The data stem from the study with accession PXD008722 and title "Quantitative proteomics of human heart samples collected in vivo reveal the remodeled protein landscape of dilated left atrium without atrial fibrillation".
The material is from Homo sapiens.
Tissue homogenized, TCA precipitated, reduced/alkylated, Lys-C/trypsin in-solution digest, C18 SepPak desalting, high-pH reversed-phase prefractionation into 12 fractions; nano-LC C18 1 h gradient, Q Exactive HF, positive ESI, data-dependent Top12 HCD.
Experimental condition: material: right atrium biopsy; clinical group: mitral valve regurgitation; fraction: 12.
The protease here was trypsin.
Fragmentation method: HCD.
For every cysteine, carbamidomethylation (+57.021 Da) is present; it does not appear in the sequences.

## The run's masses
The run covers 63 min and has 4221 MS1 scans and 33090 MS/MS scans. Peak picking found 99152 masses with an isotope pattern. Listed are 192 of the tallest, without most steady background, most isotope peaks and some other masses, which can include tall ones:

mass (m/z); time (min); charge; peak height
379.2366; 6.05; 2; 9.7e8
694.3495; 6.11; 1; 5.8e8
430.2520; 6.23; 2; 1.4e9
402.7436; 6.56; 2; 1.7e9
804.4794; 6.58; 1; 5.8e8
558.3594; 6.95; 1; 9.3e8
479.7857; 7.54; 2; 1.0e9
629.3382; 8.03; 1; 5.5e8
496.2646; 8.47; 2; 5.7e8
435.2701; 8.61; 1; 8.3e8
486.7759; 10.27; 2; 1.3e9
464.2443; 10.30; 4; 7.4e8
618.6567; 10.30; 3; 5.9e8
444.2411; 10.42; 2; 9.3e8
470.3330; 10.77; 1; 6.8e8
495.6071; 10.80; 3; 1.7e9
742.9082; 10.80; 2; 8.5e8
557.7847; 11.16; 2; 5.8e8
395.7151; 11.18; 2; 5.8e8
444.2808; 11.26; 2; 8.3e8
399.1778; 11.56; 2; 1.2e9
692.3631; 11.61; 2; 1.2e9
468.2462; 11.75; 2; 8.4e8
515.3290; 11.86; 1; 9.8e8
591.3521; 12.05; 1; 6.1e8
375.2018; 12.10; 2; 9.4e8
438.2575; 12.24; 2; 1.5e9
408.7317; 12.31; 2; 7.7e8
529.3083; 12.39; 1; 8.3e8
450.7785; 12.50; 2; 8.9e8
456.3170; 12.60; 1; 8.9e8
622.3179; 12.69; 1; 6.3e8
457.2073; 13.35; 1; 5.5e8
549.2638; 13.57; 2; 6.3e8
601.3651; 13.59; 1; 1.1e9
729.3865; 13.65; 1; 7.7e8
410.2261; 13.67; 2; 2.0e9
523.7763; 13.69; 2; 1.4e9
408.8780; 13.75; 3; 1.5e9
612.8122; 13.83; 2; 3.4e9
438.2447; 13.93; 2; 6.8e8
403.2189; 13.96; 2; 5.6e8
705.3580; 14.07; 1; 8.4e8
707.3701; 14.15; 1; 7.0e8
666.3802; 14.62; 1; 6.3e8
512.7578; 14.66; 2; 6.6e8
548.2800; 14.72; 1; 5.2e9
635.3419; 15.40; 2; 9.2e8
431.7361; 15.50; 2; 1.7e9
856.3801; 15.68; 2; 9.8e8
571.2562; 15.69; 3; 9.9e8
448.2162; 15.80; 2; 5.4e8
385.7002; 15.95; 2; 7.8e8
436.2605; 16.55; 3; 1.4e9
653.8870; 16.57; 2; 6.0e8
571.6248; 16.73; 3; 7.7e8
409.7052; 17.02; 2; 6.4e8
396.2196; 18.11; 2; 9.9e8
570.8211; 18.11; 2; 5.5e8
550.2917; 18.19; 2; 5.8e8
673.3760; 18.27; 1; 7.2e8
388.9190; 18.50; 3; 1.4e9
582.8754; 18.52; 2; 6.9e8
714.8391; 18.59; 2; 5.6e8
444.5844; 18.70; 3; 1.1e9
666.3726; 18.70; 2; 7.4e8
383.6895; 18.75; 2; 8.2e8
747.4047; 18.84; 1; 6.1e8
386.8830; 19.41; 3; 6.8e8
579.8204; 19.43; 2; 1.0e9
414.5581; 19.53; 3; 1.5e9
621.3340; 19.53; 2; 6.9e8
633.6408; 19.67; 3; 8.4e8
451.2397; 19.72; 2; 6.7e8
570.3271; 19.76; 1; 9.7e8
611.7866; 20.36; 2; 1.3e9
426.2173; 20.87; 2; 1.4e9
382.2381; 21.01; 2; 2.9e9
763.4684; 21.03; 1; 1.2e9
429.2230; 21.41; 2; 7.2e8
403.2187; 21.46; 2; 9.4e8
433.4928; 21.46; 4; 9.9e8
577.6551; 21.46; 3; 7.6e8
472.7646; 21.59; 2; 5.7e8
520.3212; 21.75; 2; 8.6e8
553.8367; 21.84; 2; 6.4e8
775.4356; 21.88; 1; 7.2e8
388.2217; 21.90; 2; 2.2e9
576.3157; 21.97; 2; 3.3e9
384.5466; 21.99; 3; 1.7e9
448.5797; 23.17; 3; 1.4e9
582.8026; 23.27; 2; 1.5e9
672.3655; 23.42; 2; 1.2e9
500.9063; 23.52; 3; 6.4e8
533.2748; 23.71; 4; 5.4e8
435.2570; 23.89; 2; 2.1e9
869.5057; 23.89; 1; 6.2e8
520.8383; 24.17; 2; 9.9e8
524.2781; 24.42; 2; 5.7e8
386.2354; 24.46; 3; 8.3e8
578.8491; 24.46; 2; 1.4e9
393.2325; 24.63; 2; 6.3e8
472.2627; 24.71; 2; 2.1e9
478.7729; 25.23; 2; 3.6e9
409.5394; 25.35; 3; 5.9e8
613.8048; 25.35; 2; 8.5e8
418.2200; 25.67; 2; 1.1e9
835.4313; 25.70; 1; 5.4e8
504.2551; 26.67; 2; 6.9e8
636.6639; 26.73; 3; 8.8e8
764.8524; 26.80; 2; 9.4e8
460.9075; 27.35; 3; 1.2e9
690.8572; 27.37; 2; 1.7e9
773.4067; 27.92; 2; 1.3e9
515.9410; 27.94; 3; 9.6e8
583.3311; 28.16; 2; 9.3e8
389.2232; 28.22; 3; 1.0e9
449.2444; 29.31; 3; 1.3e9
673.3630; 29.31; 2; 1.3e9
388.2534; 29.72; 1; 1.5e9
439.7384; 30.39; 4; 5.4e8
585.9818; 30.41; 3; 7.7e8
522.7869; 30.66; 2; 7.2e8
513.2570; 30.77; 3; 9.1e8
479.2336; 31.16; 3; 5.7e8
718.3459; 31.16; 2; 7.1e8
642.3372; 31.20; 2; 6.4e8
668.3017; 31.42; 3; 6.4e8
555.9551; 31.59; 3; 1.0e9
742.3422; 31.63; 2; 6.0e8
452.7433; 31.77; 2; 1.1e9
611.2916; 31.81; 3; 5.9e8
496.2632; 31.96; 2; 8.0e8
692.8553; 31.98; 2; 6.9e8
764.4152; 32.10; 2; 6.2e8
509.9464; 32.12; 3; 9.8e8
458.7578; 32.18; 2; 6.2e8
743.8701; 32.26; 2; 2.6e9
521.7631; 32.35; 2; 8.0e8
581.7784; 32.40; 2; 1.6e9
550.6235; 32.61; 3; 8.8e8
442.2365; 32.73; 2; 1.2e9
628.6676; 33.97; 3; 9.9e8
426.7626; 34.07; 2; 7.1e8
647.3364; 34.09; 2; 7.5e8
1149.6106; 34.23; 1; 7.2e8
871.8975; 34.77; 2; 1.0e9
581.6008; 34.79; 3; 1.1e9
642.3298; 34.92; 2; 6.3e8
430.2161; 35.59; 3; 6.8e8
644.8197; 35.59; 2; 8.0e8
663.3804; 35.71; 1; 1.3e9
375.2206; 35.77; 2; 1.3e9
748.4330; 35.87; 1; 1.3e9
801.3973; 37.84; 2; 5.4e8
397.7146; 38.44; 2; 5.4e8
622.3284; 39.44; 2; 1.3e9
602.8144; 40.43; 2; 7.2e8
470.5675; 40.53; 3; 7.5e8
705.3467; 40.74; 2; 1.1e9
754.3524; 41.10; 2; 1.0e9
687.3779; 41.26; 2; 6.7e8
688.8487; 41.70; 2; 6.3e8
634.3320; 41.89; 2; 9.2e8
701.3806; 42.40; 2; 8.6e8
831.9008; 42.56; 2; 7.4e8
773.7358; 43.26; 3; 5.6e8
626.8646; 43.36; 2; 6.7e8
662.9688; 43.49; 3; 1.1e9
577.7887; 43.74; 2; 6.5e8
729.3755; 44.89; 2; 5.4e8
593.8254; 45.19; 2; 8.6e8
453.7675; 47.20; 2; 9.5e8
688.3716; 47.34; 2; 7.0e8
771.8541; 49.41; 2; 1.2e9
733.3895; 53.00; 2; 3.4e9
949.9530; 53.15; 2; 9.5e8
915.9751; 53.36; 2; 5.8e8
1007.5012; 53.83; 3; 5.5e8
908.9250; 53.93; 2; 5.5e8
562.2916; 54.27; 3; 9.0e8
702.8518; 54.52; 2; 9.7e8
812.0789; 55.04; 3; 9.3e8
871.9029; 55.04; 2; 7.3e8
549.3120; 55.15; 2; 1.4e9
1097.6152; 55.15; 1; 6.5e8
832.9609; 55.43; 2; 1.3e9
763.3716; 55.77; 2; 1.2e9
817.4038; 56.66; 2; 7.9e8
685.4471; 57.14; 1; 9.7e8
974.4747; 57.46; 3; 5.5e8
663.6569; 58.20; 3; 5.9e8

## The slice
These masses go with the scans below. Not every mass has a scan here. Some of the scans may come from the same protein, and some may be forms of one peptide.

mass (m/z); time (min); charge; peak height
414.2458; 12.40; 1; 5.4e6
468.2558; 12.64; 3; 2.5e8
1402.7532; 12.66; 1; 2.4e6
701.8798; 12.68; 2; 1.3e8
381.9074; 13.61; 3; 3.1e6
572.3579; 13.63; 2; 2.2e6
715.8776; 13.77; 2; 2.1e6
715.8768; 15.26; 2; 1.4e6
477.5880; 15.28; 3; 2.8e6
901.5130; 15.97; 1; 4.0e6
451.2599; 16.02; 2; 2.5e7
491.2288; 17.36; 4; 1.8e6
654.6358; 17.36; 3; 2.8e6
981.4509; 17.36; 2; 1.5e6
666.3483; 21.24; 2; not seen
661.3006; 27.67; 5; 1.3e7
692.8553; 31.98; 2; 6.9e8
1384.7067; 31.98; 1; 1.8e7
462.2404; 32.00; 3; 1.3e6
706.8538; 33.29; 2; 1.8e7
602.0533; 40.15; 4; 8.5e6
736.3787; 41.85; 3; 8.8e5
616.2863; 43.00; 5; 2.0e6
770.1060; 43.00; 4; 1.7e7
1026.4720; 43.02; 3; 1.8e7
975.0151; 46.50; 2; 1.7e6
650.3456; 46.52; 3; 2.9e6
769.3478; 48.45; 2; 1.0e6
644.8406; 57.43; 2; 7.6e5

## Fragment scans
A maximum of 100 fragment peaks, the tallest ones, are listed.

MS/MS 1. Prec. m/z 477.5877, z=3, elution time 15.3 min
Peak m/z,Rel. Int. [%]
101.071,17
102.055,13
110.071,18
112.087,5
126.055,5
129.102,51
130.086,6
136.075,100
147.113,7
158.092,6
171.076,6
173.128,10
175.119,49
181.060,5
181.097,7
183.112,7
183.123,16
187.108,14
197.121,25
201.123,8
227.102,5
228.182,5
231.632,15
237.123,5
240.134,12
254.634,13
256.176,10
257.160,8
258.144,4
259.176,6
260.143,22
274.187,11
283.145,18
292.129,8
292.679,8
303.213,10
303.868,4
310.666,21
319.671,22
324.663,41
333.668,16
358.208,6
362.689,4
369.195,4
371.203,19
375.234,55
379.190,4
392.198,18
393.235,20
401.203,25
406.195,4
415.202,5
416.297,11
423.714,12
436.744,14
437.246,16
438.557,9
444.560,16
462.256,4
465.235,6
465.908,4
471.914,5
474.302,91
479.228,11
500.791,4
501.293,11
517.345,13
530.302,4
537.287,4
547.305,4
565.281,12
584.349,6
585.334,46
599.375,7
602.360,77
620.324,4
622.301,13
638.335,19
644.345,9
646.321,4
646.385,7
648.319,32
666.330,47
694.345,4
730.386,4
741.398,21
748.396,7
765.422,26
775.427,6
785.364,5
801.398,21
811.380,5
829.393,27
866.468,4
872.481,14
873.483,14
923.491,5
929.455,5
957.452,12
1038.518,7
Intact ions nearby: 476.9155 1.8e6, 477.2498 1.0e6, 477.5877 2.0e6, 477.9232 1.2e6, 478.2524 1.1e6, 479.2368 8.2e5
Proposed peptide: RVHS[+27.9949]GTYQVTVR
Confidence: probable
Alternatives: -
Source protein: Myosin-binding protein C, cardiac-type (MYBPC3, Q14896)
Fragment assignments: 175.119 = y1, 274.187 = y2, 375.234 = y3, 474.302 = y4, 602.360 = y5, 765.422 = y6, 866.468 = y7, 923.491 = y8, 1038.518 = y9, 256.176 = b2, 393.235 = b3, 197.121 = b3++, 254.634 = b4++, 565.281 = b5, 283.145 = b5++, 666.330 = b6, 333.668 = b6++, 829.393 = b7, 415.202 = b7++, 957.452 = b8, 479.228 = b8++, 158.092 = y1-NH3, 257.160 = y2-NH3, 358.208 = y3-NH3, 584.349 = y5-H2O, 585.334 = y5-NH3, 292.679 = y5-H2O++, 748.396 = y6-NH3, 648.319 = b6-H2O, 324.663 = b6-H2O++, 811.380 = b7-H2O, 406.195 = b7-H2O++, 228.182 = a2, 537.287 = a5, 638.335 = a6, 801.398 = a7, 929.455 = a8, 471.914 = parent-NH3+++, 173.128 = int. VT-CO, 183.112 = int. VT-H2O, 201.123 = int. VT, 292.129 = int. YQ, 101.071 = imm. Q, 110.071 = imm. H, 112.087 = imm. R-NH3, 136.075 = imm. Y

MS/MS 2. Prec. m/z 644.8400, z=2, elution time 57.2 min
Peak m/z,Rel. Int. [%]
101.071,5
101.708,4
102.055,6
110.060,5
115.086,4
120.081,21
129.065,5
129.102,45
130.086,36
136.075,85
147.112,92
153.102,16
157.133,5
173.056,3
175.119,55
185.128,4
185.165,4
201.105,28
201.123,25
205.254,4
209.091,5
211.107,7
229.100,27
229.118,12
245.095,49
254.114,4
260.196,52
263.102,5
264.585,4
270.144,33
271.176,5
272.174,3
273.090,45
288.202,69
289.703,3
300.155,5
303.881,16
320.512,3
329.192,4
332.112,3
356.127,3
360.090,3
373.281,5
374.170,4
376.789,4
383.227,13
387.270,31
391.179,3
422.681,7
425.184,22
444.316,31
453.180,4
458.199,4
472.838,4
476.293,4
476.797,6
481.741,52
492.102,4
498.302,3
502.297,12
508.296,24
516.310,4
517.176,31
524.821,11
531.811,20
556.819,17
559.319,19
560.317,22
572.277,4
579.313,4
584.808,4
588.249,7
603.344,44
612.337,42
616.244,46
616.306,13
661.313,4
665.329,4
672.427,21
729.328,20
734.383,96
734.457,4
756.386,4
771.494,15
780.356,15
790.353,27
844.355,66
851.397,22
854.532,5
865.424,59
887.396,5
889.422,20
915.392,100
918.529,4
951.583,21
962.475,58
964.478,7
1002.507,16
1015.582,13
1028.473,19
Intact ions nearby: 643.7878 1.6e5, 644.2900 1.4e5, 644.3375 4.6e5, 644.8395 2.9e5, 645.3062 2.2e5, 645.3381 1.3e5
Proposed peptide: no confident match

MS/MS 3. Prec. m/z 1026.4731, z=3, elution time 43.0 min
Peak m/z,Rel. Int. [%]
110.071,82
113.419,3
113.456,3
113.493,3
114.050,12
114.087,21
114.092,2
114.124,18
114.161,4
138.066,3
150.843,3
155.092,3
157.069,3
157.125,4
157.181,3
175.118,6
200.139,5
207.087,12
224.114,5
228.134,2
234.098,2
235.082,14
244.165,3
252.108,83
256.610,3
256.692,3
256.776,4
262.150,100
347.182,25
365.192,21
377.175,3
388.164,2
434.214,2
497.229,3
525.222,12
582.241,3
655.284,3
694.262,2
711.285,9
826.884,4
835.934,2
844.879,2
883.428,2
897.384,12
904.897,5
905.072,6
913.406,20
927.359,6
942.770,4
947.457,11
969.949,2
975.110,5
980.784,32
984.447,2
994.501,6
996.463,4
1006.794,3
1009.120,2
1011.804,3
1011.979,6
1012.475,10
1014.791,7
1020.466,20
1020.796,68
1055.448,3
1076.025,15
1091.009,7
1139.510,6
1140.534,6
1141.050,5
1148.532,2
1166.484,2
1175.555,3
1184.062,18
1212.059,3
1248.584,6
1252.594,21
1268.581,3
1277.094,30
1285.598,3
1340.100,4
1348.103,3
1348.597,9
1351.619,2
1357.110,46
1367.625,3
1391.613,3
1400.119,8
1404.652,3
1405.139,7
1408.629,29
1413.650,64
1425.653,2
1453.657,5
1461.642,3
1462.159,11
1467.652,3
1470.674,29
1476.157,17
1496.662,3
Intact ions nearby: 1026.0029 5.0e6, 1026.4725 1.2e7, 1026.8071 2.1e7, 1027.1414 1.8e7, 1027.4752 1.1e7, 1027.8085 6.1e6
Proposed peptide: HNLCGESEKEQIREDILENQFMDSR
Confidence: secure
Alternatives: -
Source protein: Glutathione S-transferase Mu 2 (GSTM2, P28161)
Fragment assignments: 175.118 = y1, 262.150 = y2, 377.175 = y3, 655.284 = y5, 897.384 = y7, 1139.510 = y9, 1252.594 = y10, 1367.625 = y11, 1496.662 = y12, 826.884 = y13++, 883.428 = y14++, 947.457 = y15++, 1011.979 = y16++, 1076.025 = y17++, 1184.062 = y19++, 1248.584 = y20++, 1277.094 = y21++, 1357.110 = y22++, 905.072 = y22+++, 1413.650 = y23++, 942.770 = y23+++, 1470.674 = y24++, 980.784 = y24+++, 252.108 = b2, 365.192 = b3, 525.222 = b4, 582.241 = b5, 711.285 = b6, 927.359 = b8, 1055.448 = b9, 913.406 = b15++, 969.949 = b16++, 1091.009 = b18++, 1212.059 = b20++, 1285.598 = b21++, 1408.629 = b23++, 1175.555 = y19-NH3++, 1268.581 = y21-NH3++, 1348.103 = y22-H2O++, 1348.597 = y22-NH3++, 1404.652 = y23-H2O++, 1405.139 = y23-NH3++, 1462.159 = y24-NH3++, 234.098 = b2-H2O, 235.082 = b2-NH3, 347.182 = b3-H2O, 694.262 = b6-NH3, 1166.484 = b10-H2O, 904.897 = b15-NH3++, 1400.119 = b23-NH3++, 224.114 = a2, 497.229 = a4, 1020.466 = parent-H2O+++, 1020.796 = parent-NH3+++, 200.139 = int. NL-CO, 228.134 = int. NL, 388.164 = int. NLC, 110.071 = imm. H, 1012.475 = y16++ isotope

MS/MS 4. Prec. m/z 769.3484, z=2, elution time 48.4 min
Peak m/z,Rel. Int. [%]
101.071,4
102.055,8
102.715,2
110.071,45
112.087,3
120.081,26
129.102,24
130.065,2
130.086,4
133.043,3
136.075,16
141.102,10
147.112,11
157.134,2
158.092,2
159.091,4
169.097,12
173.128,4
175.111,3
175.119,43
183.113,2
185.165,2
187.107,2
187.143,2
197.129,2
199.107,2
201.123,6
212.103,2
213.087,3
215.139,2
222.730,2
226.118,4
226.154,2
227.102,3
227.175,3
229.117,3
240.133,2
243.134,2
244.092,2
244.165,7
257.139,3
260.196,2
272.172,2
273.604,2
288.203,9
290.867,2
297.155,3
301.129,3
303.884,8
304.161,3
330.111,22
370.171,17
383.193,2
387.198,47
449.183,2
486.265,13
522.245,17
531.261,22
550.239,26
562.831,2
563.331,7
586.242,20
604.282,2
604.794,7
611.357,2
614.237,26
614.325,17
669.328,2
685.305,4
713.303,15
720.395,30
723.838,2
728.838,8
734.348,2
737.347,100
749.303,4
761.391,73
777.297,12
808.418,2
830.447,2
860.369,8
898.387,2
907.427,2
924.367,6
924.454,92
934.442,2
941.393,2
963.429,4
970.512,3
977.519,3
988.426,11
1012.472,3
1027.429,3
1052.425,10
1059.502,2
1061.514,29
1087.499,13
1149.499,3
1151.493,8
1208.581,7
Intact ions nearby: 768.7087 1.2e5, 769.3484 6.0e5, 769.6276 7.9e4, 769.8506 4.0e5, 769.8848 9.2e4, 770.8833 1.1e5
Proposed peptide: [-17.0265]-QAM[+15.9949]FHYFQVPDR
Confidence: secure
Alternatives: -
Source protein: N-acetyl-D-glucosamine kinase (NAGK, Q9UJ70)
Fragment assignments: 175.119 = y1, 387.198 = y3, 486.265 = y4, 614.325 = y5, 761.391 = y6, 924.454 = y7, 1061.514 = y8, 531.261 = y8++, 1208.581 = y9, 604.794 = y9++, 330.111 = b3, 614.237 = b5, 777.297 = b6, 924.367 = b7, 1052.425 = b8, 1151.493 = b9, 158.092 = y1-NH3, 370.171 = y3-NH3, 907.427 = y7-NH3, 550.239 = b5-CH4SO, 713.303 = b6-CH4SO, 860.369 = b7-CH4SO, 988.426 = b8-CH4SO, 1087.499 = b9-CH4SO, 586.242 = a5, 749.303 = a6, 737.347 = parent-CH4SO++, 197.129 = int. VP, 213.087 = int. PD, 301.129 = int. HY, 101.071 = imm. Q, 110.071 = imm. H, 112.087 = imm. R-NH3, 120.081 = imm. F, 136.075 = imm. Y

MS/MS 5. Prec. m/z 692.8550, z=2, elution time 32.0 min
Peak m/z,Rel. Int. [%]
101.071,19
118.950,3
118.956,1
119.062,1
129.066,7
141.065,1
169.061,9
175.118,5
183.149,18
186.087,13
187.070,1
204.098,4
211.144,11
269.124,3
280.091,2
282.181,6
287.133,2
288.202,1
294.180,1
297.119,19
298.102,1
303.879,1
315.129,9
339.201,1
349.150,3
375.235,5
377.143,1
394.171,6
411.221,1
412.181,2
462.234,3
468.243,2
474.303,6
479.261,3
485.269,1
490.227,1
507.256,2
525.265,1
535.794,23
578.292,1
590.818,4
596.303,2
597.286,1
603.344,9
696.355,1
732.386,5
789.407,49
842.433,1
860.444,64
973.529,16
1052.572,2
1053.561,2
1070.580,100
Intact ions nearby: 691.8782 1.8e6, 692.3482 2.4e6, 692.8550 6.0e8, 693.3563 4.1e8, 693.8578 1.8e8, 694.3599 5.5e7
Proposed peptide: EGQPLAGEEVSIR
Confidence: secure
Alternatives: -
Source protein: Myosin-binding protein C, cardiac-type (MYBPC3, Q14896)
Fragment assignments: 175.118 = y1, 288.202 = y2, 375.235 = y3, 474.303 = y4, 603.344 = y5, 732.386 = y6, 789.407 = y7, 860.444 = y8, 973.529 = y9, 1070.580 = y10, 535.794 = y10++, 187.070 = b2, 315.129 = b3, 412.181 = b4, 525.265 = b5, 596.303 = b6, 842.433 = y8-H2O, 1052.572 = y10-H2O, 1053.561 = y10-NH3, 590.818 = y11-H2O++, 169.061 = b2-H2O, 297.119 = b3-H2O, 298.102 = b3-NH3, 394.171 = b4-H2O, 507.256 = b5-H2O, 578.292 = b6-H2O, 287.133 = a3, 129.066 = int. AG, 183.149 = int. PL-CO, 186.087 = int. GQ, 211.144 = int. PL, 282.181 = int. PLA, 339.201 = int. QPL, 468.243 = int. PLAGE, 597.286 = int. PLAGEE, 101.071 = imm. Q

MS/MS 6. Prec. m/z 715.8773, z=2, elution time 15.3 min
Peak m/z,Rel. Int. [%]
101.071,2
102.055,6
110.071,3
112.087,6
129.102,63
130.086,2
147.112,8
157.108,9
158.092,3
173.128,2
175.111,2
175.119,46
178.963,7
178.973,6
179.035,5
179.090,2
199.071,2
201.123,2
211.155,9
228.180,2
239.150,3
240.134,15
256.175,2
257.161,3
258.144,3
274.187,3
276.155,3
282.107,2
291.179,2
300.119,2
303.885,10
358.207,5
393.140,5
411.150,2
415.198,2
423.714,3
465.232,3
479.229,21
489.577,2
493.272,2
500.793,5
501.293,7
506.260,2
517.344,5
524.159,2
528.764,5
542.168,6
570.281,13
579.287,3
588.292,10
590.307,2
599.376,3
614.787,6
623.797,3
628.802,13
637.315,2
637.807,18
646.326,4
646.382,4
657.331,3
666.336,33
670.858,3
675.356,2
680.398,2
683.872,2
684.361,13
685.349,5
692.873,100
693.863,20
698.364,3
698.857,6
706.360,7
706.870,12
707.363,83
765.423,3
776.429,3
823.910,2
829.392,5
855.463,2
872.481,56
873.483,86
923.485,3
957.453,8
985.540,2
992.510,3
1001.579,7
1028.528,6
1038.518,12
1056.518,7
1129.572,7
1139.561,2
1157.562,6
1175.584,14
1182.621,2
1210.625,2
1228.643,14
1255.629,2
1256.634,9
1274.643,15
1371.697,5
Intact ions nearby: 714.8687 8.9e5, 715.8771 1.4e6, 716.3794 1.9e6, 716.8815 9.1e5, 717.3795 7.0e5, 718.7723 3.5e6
Same neutral mass as scan 1, in a different charge state and at about the same time. The peaks in common include scan 1's b7++, b8, b8++, y1, y2, y6, y8 and y9.
Proposed peptide: RVHS[+27.9949]GTYQVTVR
Confidence: probable
Alternatives: RVHSGT[+27.9949]YQVTVR (outside chance)
The fragments leave the site open.
Source protein: Myosin-binding protein C, cardiac-type (MYBPC3, Q14896)
Fragment assignments (best match): 175.119 = y1, 274.187 = y2, 765.423 = y6, 923.485 = y8, 1038.518 = y9, 1175.584 = y10, 588.292 = y10++, 1274.643 = y11, 256.175 = b2, 666.336 = b6, 829.392 = b7, 415.198 = b7++, 957.453 = b8, 479.229 = b8++, 1056.518 = b9, 528.764 = b9++, 1157.562 = b10, 579.287 = b10++, 1256.634 = b11, 157.108 = y1-H2O, 158.092 = y1-NH3, 257.161 = y2-NH3, 358.207 = y3-NH3, 239.150 = b2-NH3, 1139.561 = b10-H2O, 570.281 = b10-H2O++, 228.180 = a2, 1028.528 = a9, 1129.572 = a10, 1228.643 = a11, 706.870 = parent-H2O++, 707.363 = parent-NH3++, 101.071 = imm. Q, 110.071 = imm. H, 112.087 = imm. R-NH3

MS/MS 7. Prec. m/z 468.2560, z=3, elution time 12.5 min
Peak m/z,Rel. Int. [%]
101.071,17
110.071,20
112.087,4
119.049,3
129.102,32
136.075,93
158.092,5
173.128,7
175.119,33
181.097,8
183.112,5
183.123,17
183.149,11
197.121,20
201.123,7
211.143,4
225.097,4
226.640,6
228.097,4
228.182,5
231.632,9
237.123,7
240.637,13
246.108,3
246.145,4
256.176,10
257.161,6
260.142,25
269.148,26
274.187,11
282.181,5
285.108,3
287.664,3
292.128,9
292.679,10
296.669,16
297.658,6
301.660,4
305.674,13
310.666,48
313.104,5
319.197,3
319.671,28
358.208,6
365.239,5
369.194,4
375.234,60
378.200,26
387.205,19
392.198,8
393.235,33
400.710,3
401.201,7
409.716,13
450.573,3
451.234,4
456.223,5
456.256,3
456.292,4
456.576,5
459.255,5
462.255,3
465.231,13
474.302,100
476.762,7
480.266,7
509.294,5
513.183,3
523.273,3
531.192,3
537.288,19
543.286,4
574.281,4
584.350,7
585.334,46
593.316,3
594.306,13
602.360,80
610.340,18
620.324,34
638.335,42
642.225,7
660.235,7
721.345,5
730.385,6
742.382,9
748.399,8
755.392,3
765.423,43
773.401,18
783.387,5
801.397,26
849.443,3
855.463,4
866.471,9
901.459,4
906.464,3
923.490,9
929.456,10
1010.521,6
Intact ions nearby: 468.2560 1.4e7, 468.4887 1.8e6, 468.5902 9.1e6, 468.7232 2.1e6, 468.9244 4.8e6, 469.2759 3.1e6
Against scan 6, the neutral mass is about 27.99 Da lighter. Recurring here: that scan's b2, y1, y2, y6 and y8. Shifted by that mass, divided by the ion's charge: that scan's b6 to 638.335, b7 to 801.397, b7++ to 401.201, b8 to 929.456, b8++ to 465.231.
Proposed peptide: RVHSGTYQVTVR
Confidence: secure
Alternatives: -
Source protein: Myosin-binding protein C, cardiac-type (MYBPC3, Q14896)
Fragment assignments: 175.119 = y1, 274.187 = y2, 375.234 = y3, 474.302 = y4, 602.360 = y5, 765.423 = y6, 866.471 = y7, 923.490 = y8, 462.255 = y8++, 1010.521 = y9, 256.176 = b2, 393.235 = b3, 197.121 = b3++, 480.266 = b4, 240.637 = b4++, 537.288 = b5, 269.148 = b5++, 638.335 = b6, 319.671 = b6++, 801.397 = b7, 401.201 = b7++, 929.456 = b8, 465.231 = b8++, 158.092 = y1-NH3, 257.161 = y2-NH3, 358.208 = y3-NH3, 456.292 = y4-H2O, 584.350 = y5-H2O, 585.334 = y5-NH3, 292.679 = y5-H2O++, 748.399 = y6-NH3, 849.443 = y7-NH3, 906.464 = y8-NH3, 231.632 = b4-H2O++, 260.142 = b5-H2O++, 620.324 = b6-H2O, 310.666 = b6-H2O++, 783.387 = b7-H2O, 392.198 = b7-H2O++, 456.223 = b8-H2O++, 228.182 = a2, 365.239 = a3, 509.294 = a5, 610.340 = a6, 773.401 = a7, 901.459 = a8, 173.128 = int. VT-CO, 183.112 = int. VT-H2O, 201.123 = int. VT, 225.097 = int. HS, 228.097 = int. SGT-H2O, 246.108 = int. SGT, 292.128 = int. YQ, 101.071 = imm. Q, 110.071 = imm. H, 112.087 = imm. R-NH3, 136.075 = imm. Y

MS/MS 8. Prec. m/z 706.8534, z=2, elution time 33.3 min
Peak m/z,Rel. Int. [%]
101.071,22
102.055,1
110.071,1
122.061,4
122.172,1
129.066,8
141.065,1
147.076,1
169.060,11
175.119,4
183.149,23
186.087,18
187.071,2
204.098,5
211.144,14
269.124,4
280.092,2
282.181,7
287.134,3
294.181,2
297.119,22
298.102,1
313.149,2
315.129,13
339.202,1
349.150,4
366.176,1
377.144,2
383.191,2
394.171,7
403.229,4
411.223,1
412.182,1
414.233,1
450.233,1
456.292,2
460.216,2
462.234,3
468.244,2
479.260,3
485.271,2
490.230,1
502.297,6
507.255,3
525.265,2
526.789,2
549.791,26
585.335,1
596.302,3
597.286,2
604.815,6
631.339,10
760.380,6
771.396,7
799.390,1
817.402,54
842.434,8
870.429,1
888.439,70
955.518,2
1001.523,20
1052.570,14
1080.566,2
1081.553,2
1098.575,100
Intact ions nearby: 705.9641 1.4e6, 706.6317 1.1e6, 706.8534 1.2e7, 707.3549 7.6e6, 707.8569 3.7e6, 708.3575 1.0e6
Compared with scan 5, this peptide measures about 28.00 Da heavier. The peaks in common include that scan's b2, b3, b4, b5, b6 and y1. Moved by the same mass: that scan's y3 to 403.229, y4 to 502.297, y5 to 631.339, y6 to 760.380, y7 to 817.402.
Proposed peptide: EGQPLAGEEVS[+27.9949]IR
Confidence: probable
Alternatives: -
Source protein: Myosin-binding protein C, cardiac-type (MYBPC3, Q14896)
Fragment assignments: 175.119 = y1, 403.229 = y3, 502.297 = y4, 631.339 = y5, 760.380 = y6, 817.402 = y7, 888.439 = y8, 1001.523 = y9, 1098.575 = y10, 549.791 = y10++, 187.071 = b2, 315.129 = b3, 412.182 = b4, 525.265 = b5, 596.302 = b6, 485.271 = y4-NH3, 799.390 = y7-H2O, 870.429 = y8-H2O, 1080.566 = y10-H2O, 1081.553 = y10-NH3, 604.815 = y11-H2O++, 169.060 = b2-H2O, 297.119 = b3-H2O, 298.102 = b3-NH3, 394.171 = b4-H2O, 507.255 = b5-H2O, 102.055 = a1, 287.134 = a3, 129.066 = int. AG, 183.149 = int. PL-CO, 186.087 = int. GQ, 211.144 = int. PL, 282.181 = int. PLA, 339.202 = int. QPL, 468.244 = int. PLAGE, 597.286 = int. PLAGEE, 101.071 = imm. Q

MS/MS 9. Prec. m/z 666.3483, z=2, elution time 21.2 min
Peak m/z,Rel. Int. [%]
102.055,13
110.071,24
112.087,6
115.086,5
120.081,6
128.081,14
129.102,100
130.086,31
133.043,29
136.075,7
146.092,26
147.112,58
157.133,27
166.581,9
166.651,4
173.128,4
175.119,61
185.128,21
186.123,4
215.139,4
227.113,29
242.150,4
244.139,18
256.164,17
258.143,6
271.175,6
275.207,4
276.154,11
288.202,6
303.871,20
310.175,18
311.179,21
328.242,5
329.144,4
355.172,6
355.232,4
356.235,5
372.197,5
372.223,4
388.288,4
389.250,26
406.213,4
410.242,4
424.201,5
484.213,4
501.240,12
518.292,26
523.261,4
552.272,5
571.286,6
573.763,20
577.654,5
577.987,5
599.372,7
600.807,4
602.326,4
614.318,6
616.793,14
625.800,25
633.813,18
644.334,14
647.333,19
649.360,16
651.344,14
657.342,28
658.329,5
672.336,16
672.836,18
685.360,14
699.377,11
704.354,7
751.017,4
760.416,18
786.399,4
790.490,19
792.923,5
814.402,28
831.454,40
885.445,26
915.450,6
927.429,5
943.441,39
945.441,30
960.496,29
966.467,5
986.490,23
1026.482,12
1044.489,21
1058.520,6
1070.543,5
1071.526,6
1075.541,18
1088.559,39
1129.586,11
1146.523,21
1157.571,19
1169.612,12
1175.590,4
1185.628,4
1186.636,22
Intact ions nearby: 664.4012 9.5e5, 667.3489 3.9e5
Proposed peptide: SRQEALEETLR
Confidence: secure
Alternatives: -
Source protein: FERM domain-containing protein 4A (FRMD4A, Q9P2Q2)
Fragment assignments: 175.119 = y1, 288.202 = y2, 389.250 = y3, 518.292 = y4, 647.333 = y5, 760.416 = y6, 831.454 = y7, 960.496 = y8, 1088.559 = y9, 244.139 = b2, 372.197 = b3, 501.240 = b4, 685.360 = b6, 814.402 = b7, 943.441 = b8, 1044.489 = b9, 1157.571 = b10, 271.175 = y2-NH3, 372.223 = y3-NH3, 1070.543 = y9-H2O, 1071.526 = y9-NH3, 614.318 = y10-NH3++, 227.113 = b2-NH3, 355.172 = b3-NH3, 484.213 = b4-NH3, 1026.482 = b9-H2O, 915.450 = a8, 1129.586 = a10, 657.342 = parent-H2O++, 329.144 = int. QEA, 102.055 = imm. E, 112.087 = imm. R-NH3

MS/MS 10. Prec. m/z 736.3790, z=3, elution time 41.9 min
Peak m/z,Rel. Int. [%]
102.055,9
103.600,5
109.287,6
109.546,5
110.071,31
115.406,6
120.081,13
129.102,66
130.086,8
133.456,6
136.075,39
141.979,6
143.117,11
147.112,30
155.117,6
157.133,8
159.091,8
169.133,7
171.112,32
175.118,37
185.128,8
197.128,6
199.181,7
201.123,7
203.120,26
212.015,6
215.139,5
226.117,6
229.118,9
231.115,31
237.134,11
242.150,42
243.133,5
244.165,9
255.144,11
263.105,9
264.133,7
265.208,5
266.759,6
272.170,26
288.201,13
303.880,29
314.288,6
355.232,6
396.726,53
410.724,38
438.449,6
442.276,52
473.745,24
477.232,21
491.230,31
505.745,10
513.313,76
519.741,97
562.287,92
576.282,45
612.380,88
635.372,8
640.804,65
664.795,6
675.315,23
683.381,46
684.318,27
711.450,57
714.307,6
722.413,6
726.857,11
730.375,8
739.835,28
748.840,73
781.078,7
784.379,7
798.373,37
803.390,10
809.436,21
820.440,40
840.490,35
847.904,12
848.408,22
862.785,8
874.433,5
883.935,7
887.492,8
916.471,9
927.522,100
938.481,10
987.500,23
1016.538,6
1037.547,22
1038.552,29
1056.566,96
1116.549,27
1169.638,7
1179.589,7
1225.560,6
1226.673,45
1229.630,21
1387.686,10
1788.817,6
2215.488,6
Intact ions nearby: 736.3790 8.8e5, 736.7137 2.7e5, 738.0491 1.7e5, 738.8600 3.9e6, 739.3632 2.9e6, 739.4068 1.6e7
Proposed peptide: ILRGQ[+0.9840]DHCGIESEVVAGIPR
Confidence: outside chance
Alternatives: -
Source protein: Cathepsin B (CTSB, P07858), if the peptide is right
Fragment assignments: 175.118 = y1, 272.170 = y2, 442.276 = y4, 513.313 = y5, 612.380 = y6, 711.450 = y7, 840.490 = y8, 927.522 = y9, 1056.566 = y10, 1169.638 = y11, 1226.673 = y12, 491.230 = b8++, 519.741 = b9++, 576.282 = b10++, 640.804 = b11++, 684.318 = b12++, 748.840 = b13++, 798.373 = b14++, 847.904 = b15++, 255.144 = y2-NH3, 1038.552 = y10-H2O, 675.315 = b12-H2O++, 739.835 = b13-H2O++, 199.181 = a2, 730.375 = parent-H2O+++, 143.117 = int. GI-CO, 171.112 = int. GI, 201.123 = int. EV-CO, 215.139 = int. IE-CO, 229.118 = int. EV, 242.150 = int. AGI, 243.133 = int. IE, 102.055 = imm. E, 110.071 = imm. H, 848.408 = b15++ isotope

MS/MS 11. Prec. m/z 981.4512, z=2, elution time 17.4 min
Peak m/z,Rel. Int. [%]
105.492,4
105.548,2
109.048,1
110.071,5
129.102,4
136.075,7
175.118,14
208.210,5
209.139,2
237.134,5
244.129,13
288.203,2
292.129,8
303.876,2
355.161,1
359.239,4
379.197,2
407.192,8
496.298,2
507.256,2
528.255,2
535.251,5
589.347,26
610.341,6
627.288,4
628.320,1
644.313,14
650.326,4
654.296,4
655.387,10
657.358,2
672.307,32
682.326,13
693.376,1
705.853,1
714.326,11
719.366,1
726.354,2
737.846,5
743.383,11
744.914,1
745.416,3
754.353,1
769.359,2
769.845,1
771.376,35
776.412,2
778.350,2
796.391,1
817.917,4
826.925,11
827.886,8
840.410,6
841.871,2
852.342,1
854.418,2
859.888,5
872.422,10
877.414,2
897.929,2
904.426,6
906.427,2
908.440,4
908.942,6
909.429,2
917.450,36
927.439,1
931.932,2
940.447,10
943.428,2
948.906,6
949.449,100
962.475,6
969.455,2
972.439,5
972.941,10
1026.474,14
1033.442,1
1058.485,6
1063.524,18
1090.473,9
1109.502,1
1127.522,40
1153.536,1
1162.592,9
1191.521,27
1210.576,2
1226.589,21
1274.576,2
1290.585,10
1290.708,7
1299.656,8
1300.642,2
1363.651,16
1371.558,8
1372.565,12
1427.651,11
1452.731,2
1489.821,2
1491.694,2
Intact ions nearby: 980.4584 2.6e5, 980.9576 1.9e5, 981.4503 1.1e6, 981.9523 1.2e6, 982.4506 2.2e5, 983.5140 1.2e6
Proposed peptide: SGVYQHVTGEM[+15.9949]M[+15.9949]GGHAIR
Confidence: secure
Alternatives: -
Source protein: Cathepsin B (CTSB, P07858)
Fragment assignments: 175.118 = y1, 288.203 = y2, 359.239 = y3, 496.298 = y4, 610.341 = y6, 1033.442 = y9, 1090.473 = y10, 1191.521 = y11, 1290.585 = y12, 1427.651 = y13, 714.326 = y13++, 778.350 = y14++, 859.888 = y15++, 909.429 = y16++, 244.129 = b3, 407.192 = b4, 535.251 = b5, 672.307 = b6, 771.376 = b7, 872.422 = b8, 1058.485 = b10, 693.376 = y7-CH4SO, 840.410 = y8-CH4SO, 969.455 = y9-CH4SO, 1026.474 = y10-CH4SO, 1127.522 = y11-CH4SO, 1226.589 = y12-CH4SO, 1363.651 = y13-CH4SO, 682.326 = y13-CH4SO++, 769.359 = y14-H2O++, 769.845 = y14-NH3++, 827.886 = y15-CH4SO++, 654.296 = b6-H2O, 754.353 = b7-NH3, 854.418 = b8-H2O, 379.197 = a4, 507.256 = a5, 644.313 = a6, 743.383 = a7, 949.449 = parent-CH4SO++, 972.439 = parent-H2O++, 972.941 = parent-NH3++, 528.255 = int. VYQH, 110.071 = imm. H, 136.075 = imm. Y

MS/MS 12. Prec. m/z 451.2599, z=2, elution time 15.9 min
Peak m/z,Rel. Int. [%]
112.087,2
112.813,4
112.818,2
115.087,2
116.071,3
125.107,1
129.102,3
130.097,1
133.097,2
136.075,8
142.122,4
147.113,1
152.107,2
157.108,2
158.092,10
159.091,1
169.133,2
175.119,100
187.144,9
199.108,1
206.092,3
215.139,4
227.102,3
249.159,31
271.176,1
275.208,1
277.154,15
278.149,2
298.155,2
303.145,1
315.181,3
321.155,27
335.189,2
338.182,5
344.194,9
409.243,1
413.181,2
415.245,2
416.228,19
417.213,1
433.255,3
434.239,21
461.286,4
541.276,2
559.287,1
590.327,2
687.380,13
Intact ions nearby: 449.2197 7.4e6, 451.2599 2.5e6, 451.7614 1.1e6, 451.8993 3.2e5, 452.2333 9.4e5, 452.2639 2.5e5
Proposed peptide: LTPEWKK
Confidence: probable
Alternatives: -
Source protein: Protein disulfide-isomerase A6 (PDIA6, Q15084)
Fragment assignments: 147.113 = y1, 275.208 = y2, 461.286 = y3, 590.327 = y4, 687.380 = y5, 344.194 = y5++, 215.139 = b2, 129.102 = y1-H2O, 335.189 = y5-H2O++, 187.144 = a2, 159.091 = imm. W

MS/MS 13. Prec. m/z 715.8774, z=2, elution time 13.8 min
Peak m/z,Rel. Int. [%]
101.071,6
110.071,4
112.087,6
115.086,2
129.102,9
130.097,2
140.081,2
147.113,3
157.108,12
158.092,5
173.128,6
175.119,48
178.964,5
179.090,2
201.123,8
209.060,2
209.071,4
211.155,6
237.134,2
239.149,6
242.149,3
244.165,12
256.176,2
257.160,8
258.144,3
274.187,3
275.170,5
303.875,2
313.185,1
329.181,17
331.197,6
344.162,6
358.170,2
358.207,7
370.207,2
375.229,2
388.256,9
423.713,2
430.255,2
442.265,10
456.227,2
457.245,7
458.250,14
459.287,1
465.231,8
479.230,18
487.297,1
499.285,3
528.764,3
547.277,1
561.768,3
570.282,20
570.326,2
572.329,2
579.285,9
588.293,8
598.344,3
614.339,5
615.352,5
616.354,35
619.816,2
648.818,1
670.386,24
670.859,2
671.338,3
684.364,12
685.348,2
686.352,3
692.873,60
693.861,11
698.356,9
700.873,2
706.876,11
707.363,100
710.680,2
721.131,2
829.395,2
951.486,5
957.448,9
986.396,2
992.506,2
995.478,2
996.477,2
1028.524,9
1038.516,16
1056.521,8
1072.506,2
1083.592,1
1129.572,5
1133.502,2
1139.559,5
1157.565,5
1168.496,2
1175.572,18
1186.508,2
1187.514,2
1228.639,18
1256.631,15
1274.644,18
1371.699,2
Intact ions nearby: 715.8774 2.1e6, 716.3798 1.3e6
Same precursor as scan 6, but 2 min earlier. A modification may sit on another residue here, which would move the fragments between the two sites. Shared peaks include scan 6's b10++, b11, y1, y2, y9, y10, y10++ and y11.
Proposed peptide: RVHSGT[+27.9949]YQVTVR
Confidence: favoured
Alternatives: -
Source protein: Myosin-binding protein C, cardiac-type (MYBPC3, Q14896), if the peptide is right
Fragment assignments: 175.119 = y1, 274.187 = y2, 375.229 = y3, 951.486 = y8, 1038.516 = y9, 1175.572 = y10, 588.293 = y10++, 1274.644 = y11, 256.176 = b2, 829.395 = b7, 957.448 = b8, 479.230 = b8++, 1056.521 = b9, 528.764 = b9++, 1157.565 = b10, 579.285 = b10++, 1256.631 = b11, 157.108 = y1-H2O, 158.092 = y1-NH3, 257.160 = y2-NH3, 358.207 = y3-NH3, 239.149 = b2-NH3, 1139.559 = b10-H2O, 570.282 = b10-H2O++, 619.816 = b11-H2O++, 1028.524 = a9, 1129.572 = a10, 1228.639 = a11, 706.876 = parent-H2O++, 707.363 = parent-NH3++, 173.128 = int. VT-CO, 201.123 = int. VT, 237.134 = int. VH, 329.181 = int. QVT, 101.071 = imm. Q, 110.071 = imm. H, 112.087 = imm. R-NH3

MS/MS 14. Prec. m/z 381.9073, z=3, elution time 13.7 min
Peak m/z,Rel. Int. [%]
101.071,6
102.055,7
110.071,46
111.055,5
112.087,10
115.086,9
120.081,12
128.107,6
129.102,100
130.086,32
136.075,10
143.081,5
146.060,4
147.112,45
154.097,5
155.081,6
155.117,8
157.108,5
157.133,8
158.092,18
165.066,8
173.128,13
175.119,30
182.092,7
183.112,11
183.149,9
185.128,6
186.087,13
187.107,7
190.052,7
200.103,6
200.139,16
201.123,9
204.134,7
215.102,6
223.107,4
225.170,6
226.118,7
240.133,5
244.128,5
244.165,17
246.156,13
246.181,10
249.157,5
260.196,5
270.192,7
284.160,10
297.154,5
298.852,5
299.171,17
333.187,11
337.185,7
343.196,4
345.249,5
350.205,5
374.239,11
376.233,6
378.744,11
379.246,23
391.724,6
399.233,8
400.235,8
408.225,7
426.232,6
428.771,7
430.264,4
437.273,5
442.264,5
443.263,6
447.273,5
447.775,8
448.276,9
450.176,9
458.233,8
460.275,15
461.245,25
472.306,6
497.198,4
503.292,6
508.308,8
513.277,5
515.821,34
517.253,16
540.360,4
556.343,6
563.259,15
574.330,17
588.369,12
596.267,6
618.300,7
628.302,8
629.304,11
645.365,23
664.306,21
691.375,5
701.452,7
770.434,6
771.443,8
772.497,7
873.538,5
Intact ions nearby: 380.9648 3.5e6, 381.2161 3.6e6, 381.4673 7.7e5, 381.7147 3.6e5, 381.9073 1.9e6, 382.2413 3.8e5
Proposed peptide: KAATALKDVVK
Confidence: secure
Alternatives: -
Source protein: Protein disulfide-isomerase A6 (PDIA6, Q15084)
Fragment assignments: 147.112 = y1, 246.181 = y2, 345.249 = y3, 173.128 = y3++, 460.275 = y4, 588.369 = y5, 701.452 = y6, 772.497 = y7, 873.538 = y8, 437.273 = y8++, 508.308 = y10++, 200.139 = b2, 443.263 = b5, 556.343 = b6, 400.235 = b8++, 129.102 = y1-H2O, 130.086 = y1-NH3, 442.264 = y4-H2O, 183.112 = b2-NH3, 426.232 = b5-NH3, 391.724 = b8-NH3++, 376.233 = parent-NH3+++, 226.118 = int. AAT-H2O, 244.128 = int. AAT, 343.196 = int. KDV

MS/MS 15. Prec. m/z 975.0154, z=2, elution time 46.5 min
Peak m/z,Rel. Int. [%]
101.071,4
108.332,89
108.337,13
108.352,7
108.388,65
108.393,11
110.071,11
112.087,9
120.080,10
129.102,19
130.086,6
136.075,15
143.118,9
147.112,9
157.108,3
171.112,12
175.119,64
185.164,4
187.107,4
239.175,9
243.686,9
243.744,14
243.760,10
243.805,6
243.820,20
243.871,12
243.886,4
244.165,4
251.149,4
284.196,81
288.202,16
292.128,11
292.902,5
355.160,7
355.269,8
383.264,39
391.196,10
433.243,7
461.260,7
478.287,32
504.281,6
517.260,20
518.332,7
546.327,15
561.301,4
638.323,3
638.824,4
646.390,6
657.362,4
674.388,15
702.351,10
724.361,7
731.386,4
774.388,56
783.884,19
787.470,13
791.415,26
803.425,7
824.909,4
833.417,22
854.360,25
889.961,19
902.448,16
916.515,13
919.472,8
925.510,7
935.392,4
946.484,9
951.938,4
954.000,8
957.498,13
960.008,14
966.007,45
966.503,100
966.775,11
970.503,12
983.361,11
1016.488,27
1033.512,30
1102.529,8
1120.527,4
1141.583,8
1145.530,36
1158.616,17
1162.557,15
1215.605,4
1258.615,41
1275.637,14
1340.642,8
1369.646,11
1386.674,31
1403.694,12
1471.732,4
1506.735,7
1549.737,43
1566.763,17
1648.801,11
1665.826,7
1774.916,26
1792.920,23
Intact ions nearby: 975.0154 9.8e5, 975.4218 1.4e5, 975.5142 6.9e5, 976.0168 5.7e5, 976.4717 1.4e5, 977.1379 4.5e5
Proposed peptide: GLIVYQLENQPSEFRR
Confidence: secure
Alternatives: -
Source protein: mRNA export factor RAE1 (RAE1, P78406)
Fragment assignments: 175.119 = y1, 478.287 = y3, 791.415 = y6, 919.472 = y7, 1033.512 = y8, 517.260 = y8++, 1162.557 = y9, 1275.637 = y10, 638.323 = y10++, 1403.694 = y11, 702.351 = y11++, 1566.763 = y12, 783.884 = y12++, 1665.826 = y13, 833.417 = y13++, 889.961 = y14++, 171.112 = b2, 284.196 = b3, 383.264 = b4, 546.327 = b5, 674.388 = b6, 787.470 = b7, 916.515 = b8, 1158.616 = b10, 1471.732 = b13, 1774.916 = b15, 157.108 = y1-H2O, 461.260 = y3-NH3, 774.388 = y6-NH3, 902.448 = y7-NH3, 1016.488 = y8-NH3, 1145.530 = y9-NH3, 1258.615 = y10-NH3, 1386.674 = y11-NH3, 1549.737 = y12-NH3, 1648.801 = y13-NH3, 824.909 = y13-NH3++, 657.362 = b6-NH3, 1141.583 = b10-NH3, 143.118 = a2, 355.269 = a4, 518.332 = a5, 646.390 = a6, 966.007 = parent-H2O++, 966.503 = parent-NH3++, 292.128 = int. YQ, 391.196 = int. VYQ, 504.281 = int. IVYQ, 101.071 = imm. Q, 112.087 = imm. R-NH3, 120.080 = imm. F, 136.075 = imm. Y, 638.824 = y10++ isotope

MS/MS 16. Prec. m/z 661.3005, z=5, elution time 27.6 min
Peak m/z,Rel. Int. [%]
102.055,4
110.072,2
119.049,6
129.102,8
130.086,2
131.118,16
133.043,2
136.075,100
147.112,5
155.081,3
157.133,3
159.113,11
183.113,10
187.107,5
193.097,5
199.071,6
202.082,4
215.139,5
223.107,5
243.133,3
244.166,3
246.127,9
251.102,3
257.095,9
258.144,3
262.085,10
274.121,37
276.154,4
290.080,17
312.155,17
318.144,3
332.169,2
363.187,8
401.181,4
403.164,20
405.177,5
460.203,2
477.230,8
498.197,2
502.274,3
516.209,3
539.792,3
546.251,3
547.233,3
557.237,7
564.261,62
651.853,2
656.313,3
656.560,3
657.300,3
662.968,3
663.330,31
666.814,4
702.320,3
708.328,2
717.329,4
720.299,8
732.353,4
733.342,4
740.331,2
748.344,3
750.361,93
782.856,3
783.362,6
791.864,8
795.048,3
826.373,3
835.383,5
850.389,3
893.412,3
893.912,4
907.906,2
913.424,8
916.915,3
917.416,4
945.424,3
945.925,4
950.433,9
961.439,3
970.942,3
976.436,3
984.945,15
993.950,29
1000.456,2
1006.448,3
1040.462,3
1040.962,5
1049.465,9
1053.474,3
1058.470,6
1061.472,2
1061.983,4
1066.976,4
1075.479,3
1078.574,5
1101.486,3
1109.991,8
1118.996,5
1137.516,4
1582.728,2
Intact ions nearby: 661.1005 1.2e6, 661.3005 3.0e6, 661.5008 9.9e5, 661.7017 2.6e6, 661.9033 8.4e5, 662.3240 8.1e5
Proposed peptide: ICEPGYSPTYKQDKHYGYNSYSVSNSEK as its M+1 isotope
Confidence: probable
Alternatives: -
Source protein: Cathepsin B (CTSB, P07858)
Fragment assignments: 147.112 = y1, 276.154 = y2, 363.187 = y3, 477.230 = y4, 564.261 = y5, 663.330 = y6, 332.169 = y6++, 750.361 = y7, 913.424 = y8, 1000.456 = y9, 274.121 = b2, 403.164 = b3, 557.237 = b5, 720.299 = b6, 129.102 = y1-H2O, 130.086 = y1-NH3, 258.144 = y2-H2O, 460.203 = y4-NH3, 546.251 = y5-H2O, 547.233 = y5-NH3, 732.353 = y7-H2O, 893.912 = b15-H2O++, 246.127 = a2, 155.081 = int. PG, 159.113 = int. SV-CO, 187.107 = int. SV, 202.082 = int. NS, 223.107 = int. YS-CO, 251.102 = int. YS, 262.085 = int. CE-CO, 290.080 = int. CE, 318.144 = int. PGY, 405.177 = int. PGYS, 498.197 = int. YGYN, 102.055 = imm. E, 110.072 = imm. H, 133.043 = imm. C(cam), 136.075 = imm. Y

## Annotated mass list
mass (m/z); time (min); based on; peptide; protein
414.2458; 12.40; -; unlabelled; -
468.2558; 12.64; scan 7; RVHSGTYQVTVR; MYBPC3
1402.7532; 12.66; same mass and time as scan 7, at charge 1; RVHSGTYQVTVR; MYBPC3
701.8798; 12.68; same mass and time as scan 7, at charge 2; RVHSGTYQVTVR; MYBPC3
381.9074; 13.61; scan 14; KAATALKDVVK; PDIA6
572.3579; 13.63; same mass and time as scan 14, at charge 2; KAATALKDVVK; PDIA6
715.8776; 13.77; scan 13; RVHSGT[+27.9949]YQVTVR (uncertain); MYBPC3, if the peptide is right
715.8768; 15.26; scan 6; RVHS[+27.9949]GTYQVTVR (site uncertain); MYBPC3
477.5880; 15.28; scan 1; RVHS[+27.9949]GTYQVTVR; MYBPC3
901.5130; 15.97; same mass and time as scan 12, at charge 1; LTPEWKK; PDIA6
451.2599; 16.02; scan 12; LTPEWKK; PDIA6
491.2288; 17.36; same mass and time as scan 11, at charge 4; SGVYQHVTGEM[+15.9949]M[+15.9949]GGHAIR; CTSB
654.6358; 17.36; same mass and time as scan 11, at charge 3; SGVYQHVTGEM[+15.9949]M[+15.9949]GGHAIR; CTSB
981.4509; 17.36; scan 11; SGVYQHVTGEM[+15.9949]M[+15.9949]GGHAIR; CTSB
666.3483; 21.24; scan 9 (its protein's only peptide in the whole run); SRQEALEETLR; FRMD4A (rests on one peptide)
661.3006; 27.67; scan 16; ICEPGYSPTYKQDKHYGYNSYSVSNSEK as its M+1 isotope; CTSB
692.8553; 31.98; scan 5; EGQPLAGEEVSIR; MYBPC3
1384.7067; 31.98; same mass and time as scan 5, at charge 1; EGQPLAGEEVSIR; MYBPC3
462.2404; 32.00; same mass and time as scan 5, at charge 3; EGQPLAGEEVSIR; MYBPC3
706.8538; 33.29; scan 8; EGQPLAGEEVS[+27.9949]IR; MYBPC3
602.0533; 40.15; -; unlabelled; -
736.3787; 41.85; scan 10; ILRGQ[+0.9840]DHCGIESEVVAGIPR (only a guess); CTSB, if the peptide is right
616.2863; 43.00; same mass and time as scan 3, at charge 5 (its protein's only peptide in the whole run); HNLCGESEKEQIREDILENQFMDSR; GSTM2 (rests on one peptide)
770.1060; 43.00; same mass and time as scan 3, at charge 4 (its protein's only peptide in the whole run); HNLCGESEKEQIREDILENQFMDSR; GSTM2 (rests on one peptide)
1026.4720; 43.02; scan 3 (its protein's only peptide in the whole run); HNLCGESEKEQIREDILENQFMDSR; GSTM2 (rests on one peptide)
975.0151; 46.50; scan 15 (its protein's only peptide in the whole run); GLIVYQLENQPSEFRR; RAE1 (rests on one peptide)
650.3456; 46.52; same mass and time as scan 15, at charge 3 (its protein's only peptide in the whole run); GLIVYQLENQPSEFRR; RAE1 (rests on one peptide)
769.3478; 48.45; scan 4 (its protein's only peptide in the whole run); [-17.0265]-QAM[+15.9949]FHYFQVPDR; NAGK (rests on one peptide)
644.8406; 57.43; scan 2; unlabelled; -

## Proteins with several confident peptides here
- Scans 1, 5, 6, 7 and 8: 2 peptides of Myosin-binding protein C, cardiac-type (MYBPC3, Q14896). These scans cover residues 1010-1022 and 1037-1048 of its 1274 residues. Scan 13 may belong here too.
- Scans 11 and 16: 2 peptides of Cathepsin B (CTSB, P07858). These scans cover residues 210-237 and 264-281 of its 339 residues. Scan 10 may belong here too.
- Scans 12 and 14: 2 peptides of Protein disulfide-isomerase A6 (PDIA6, Q15084). These scans cover residues 61-77 of its 440 residues.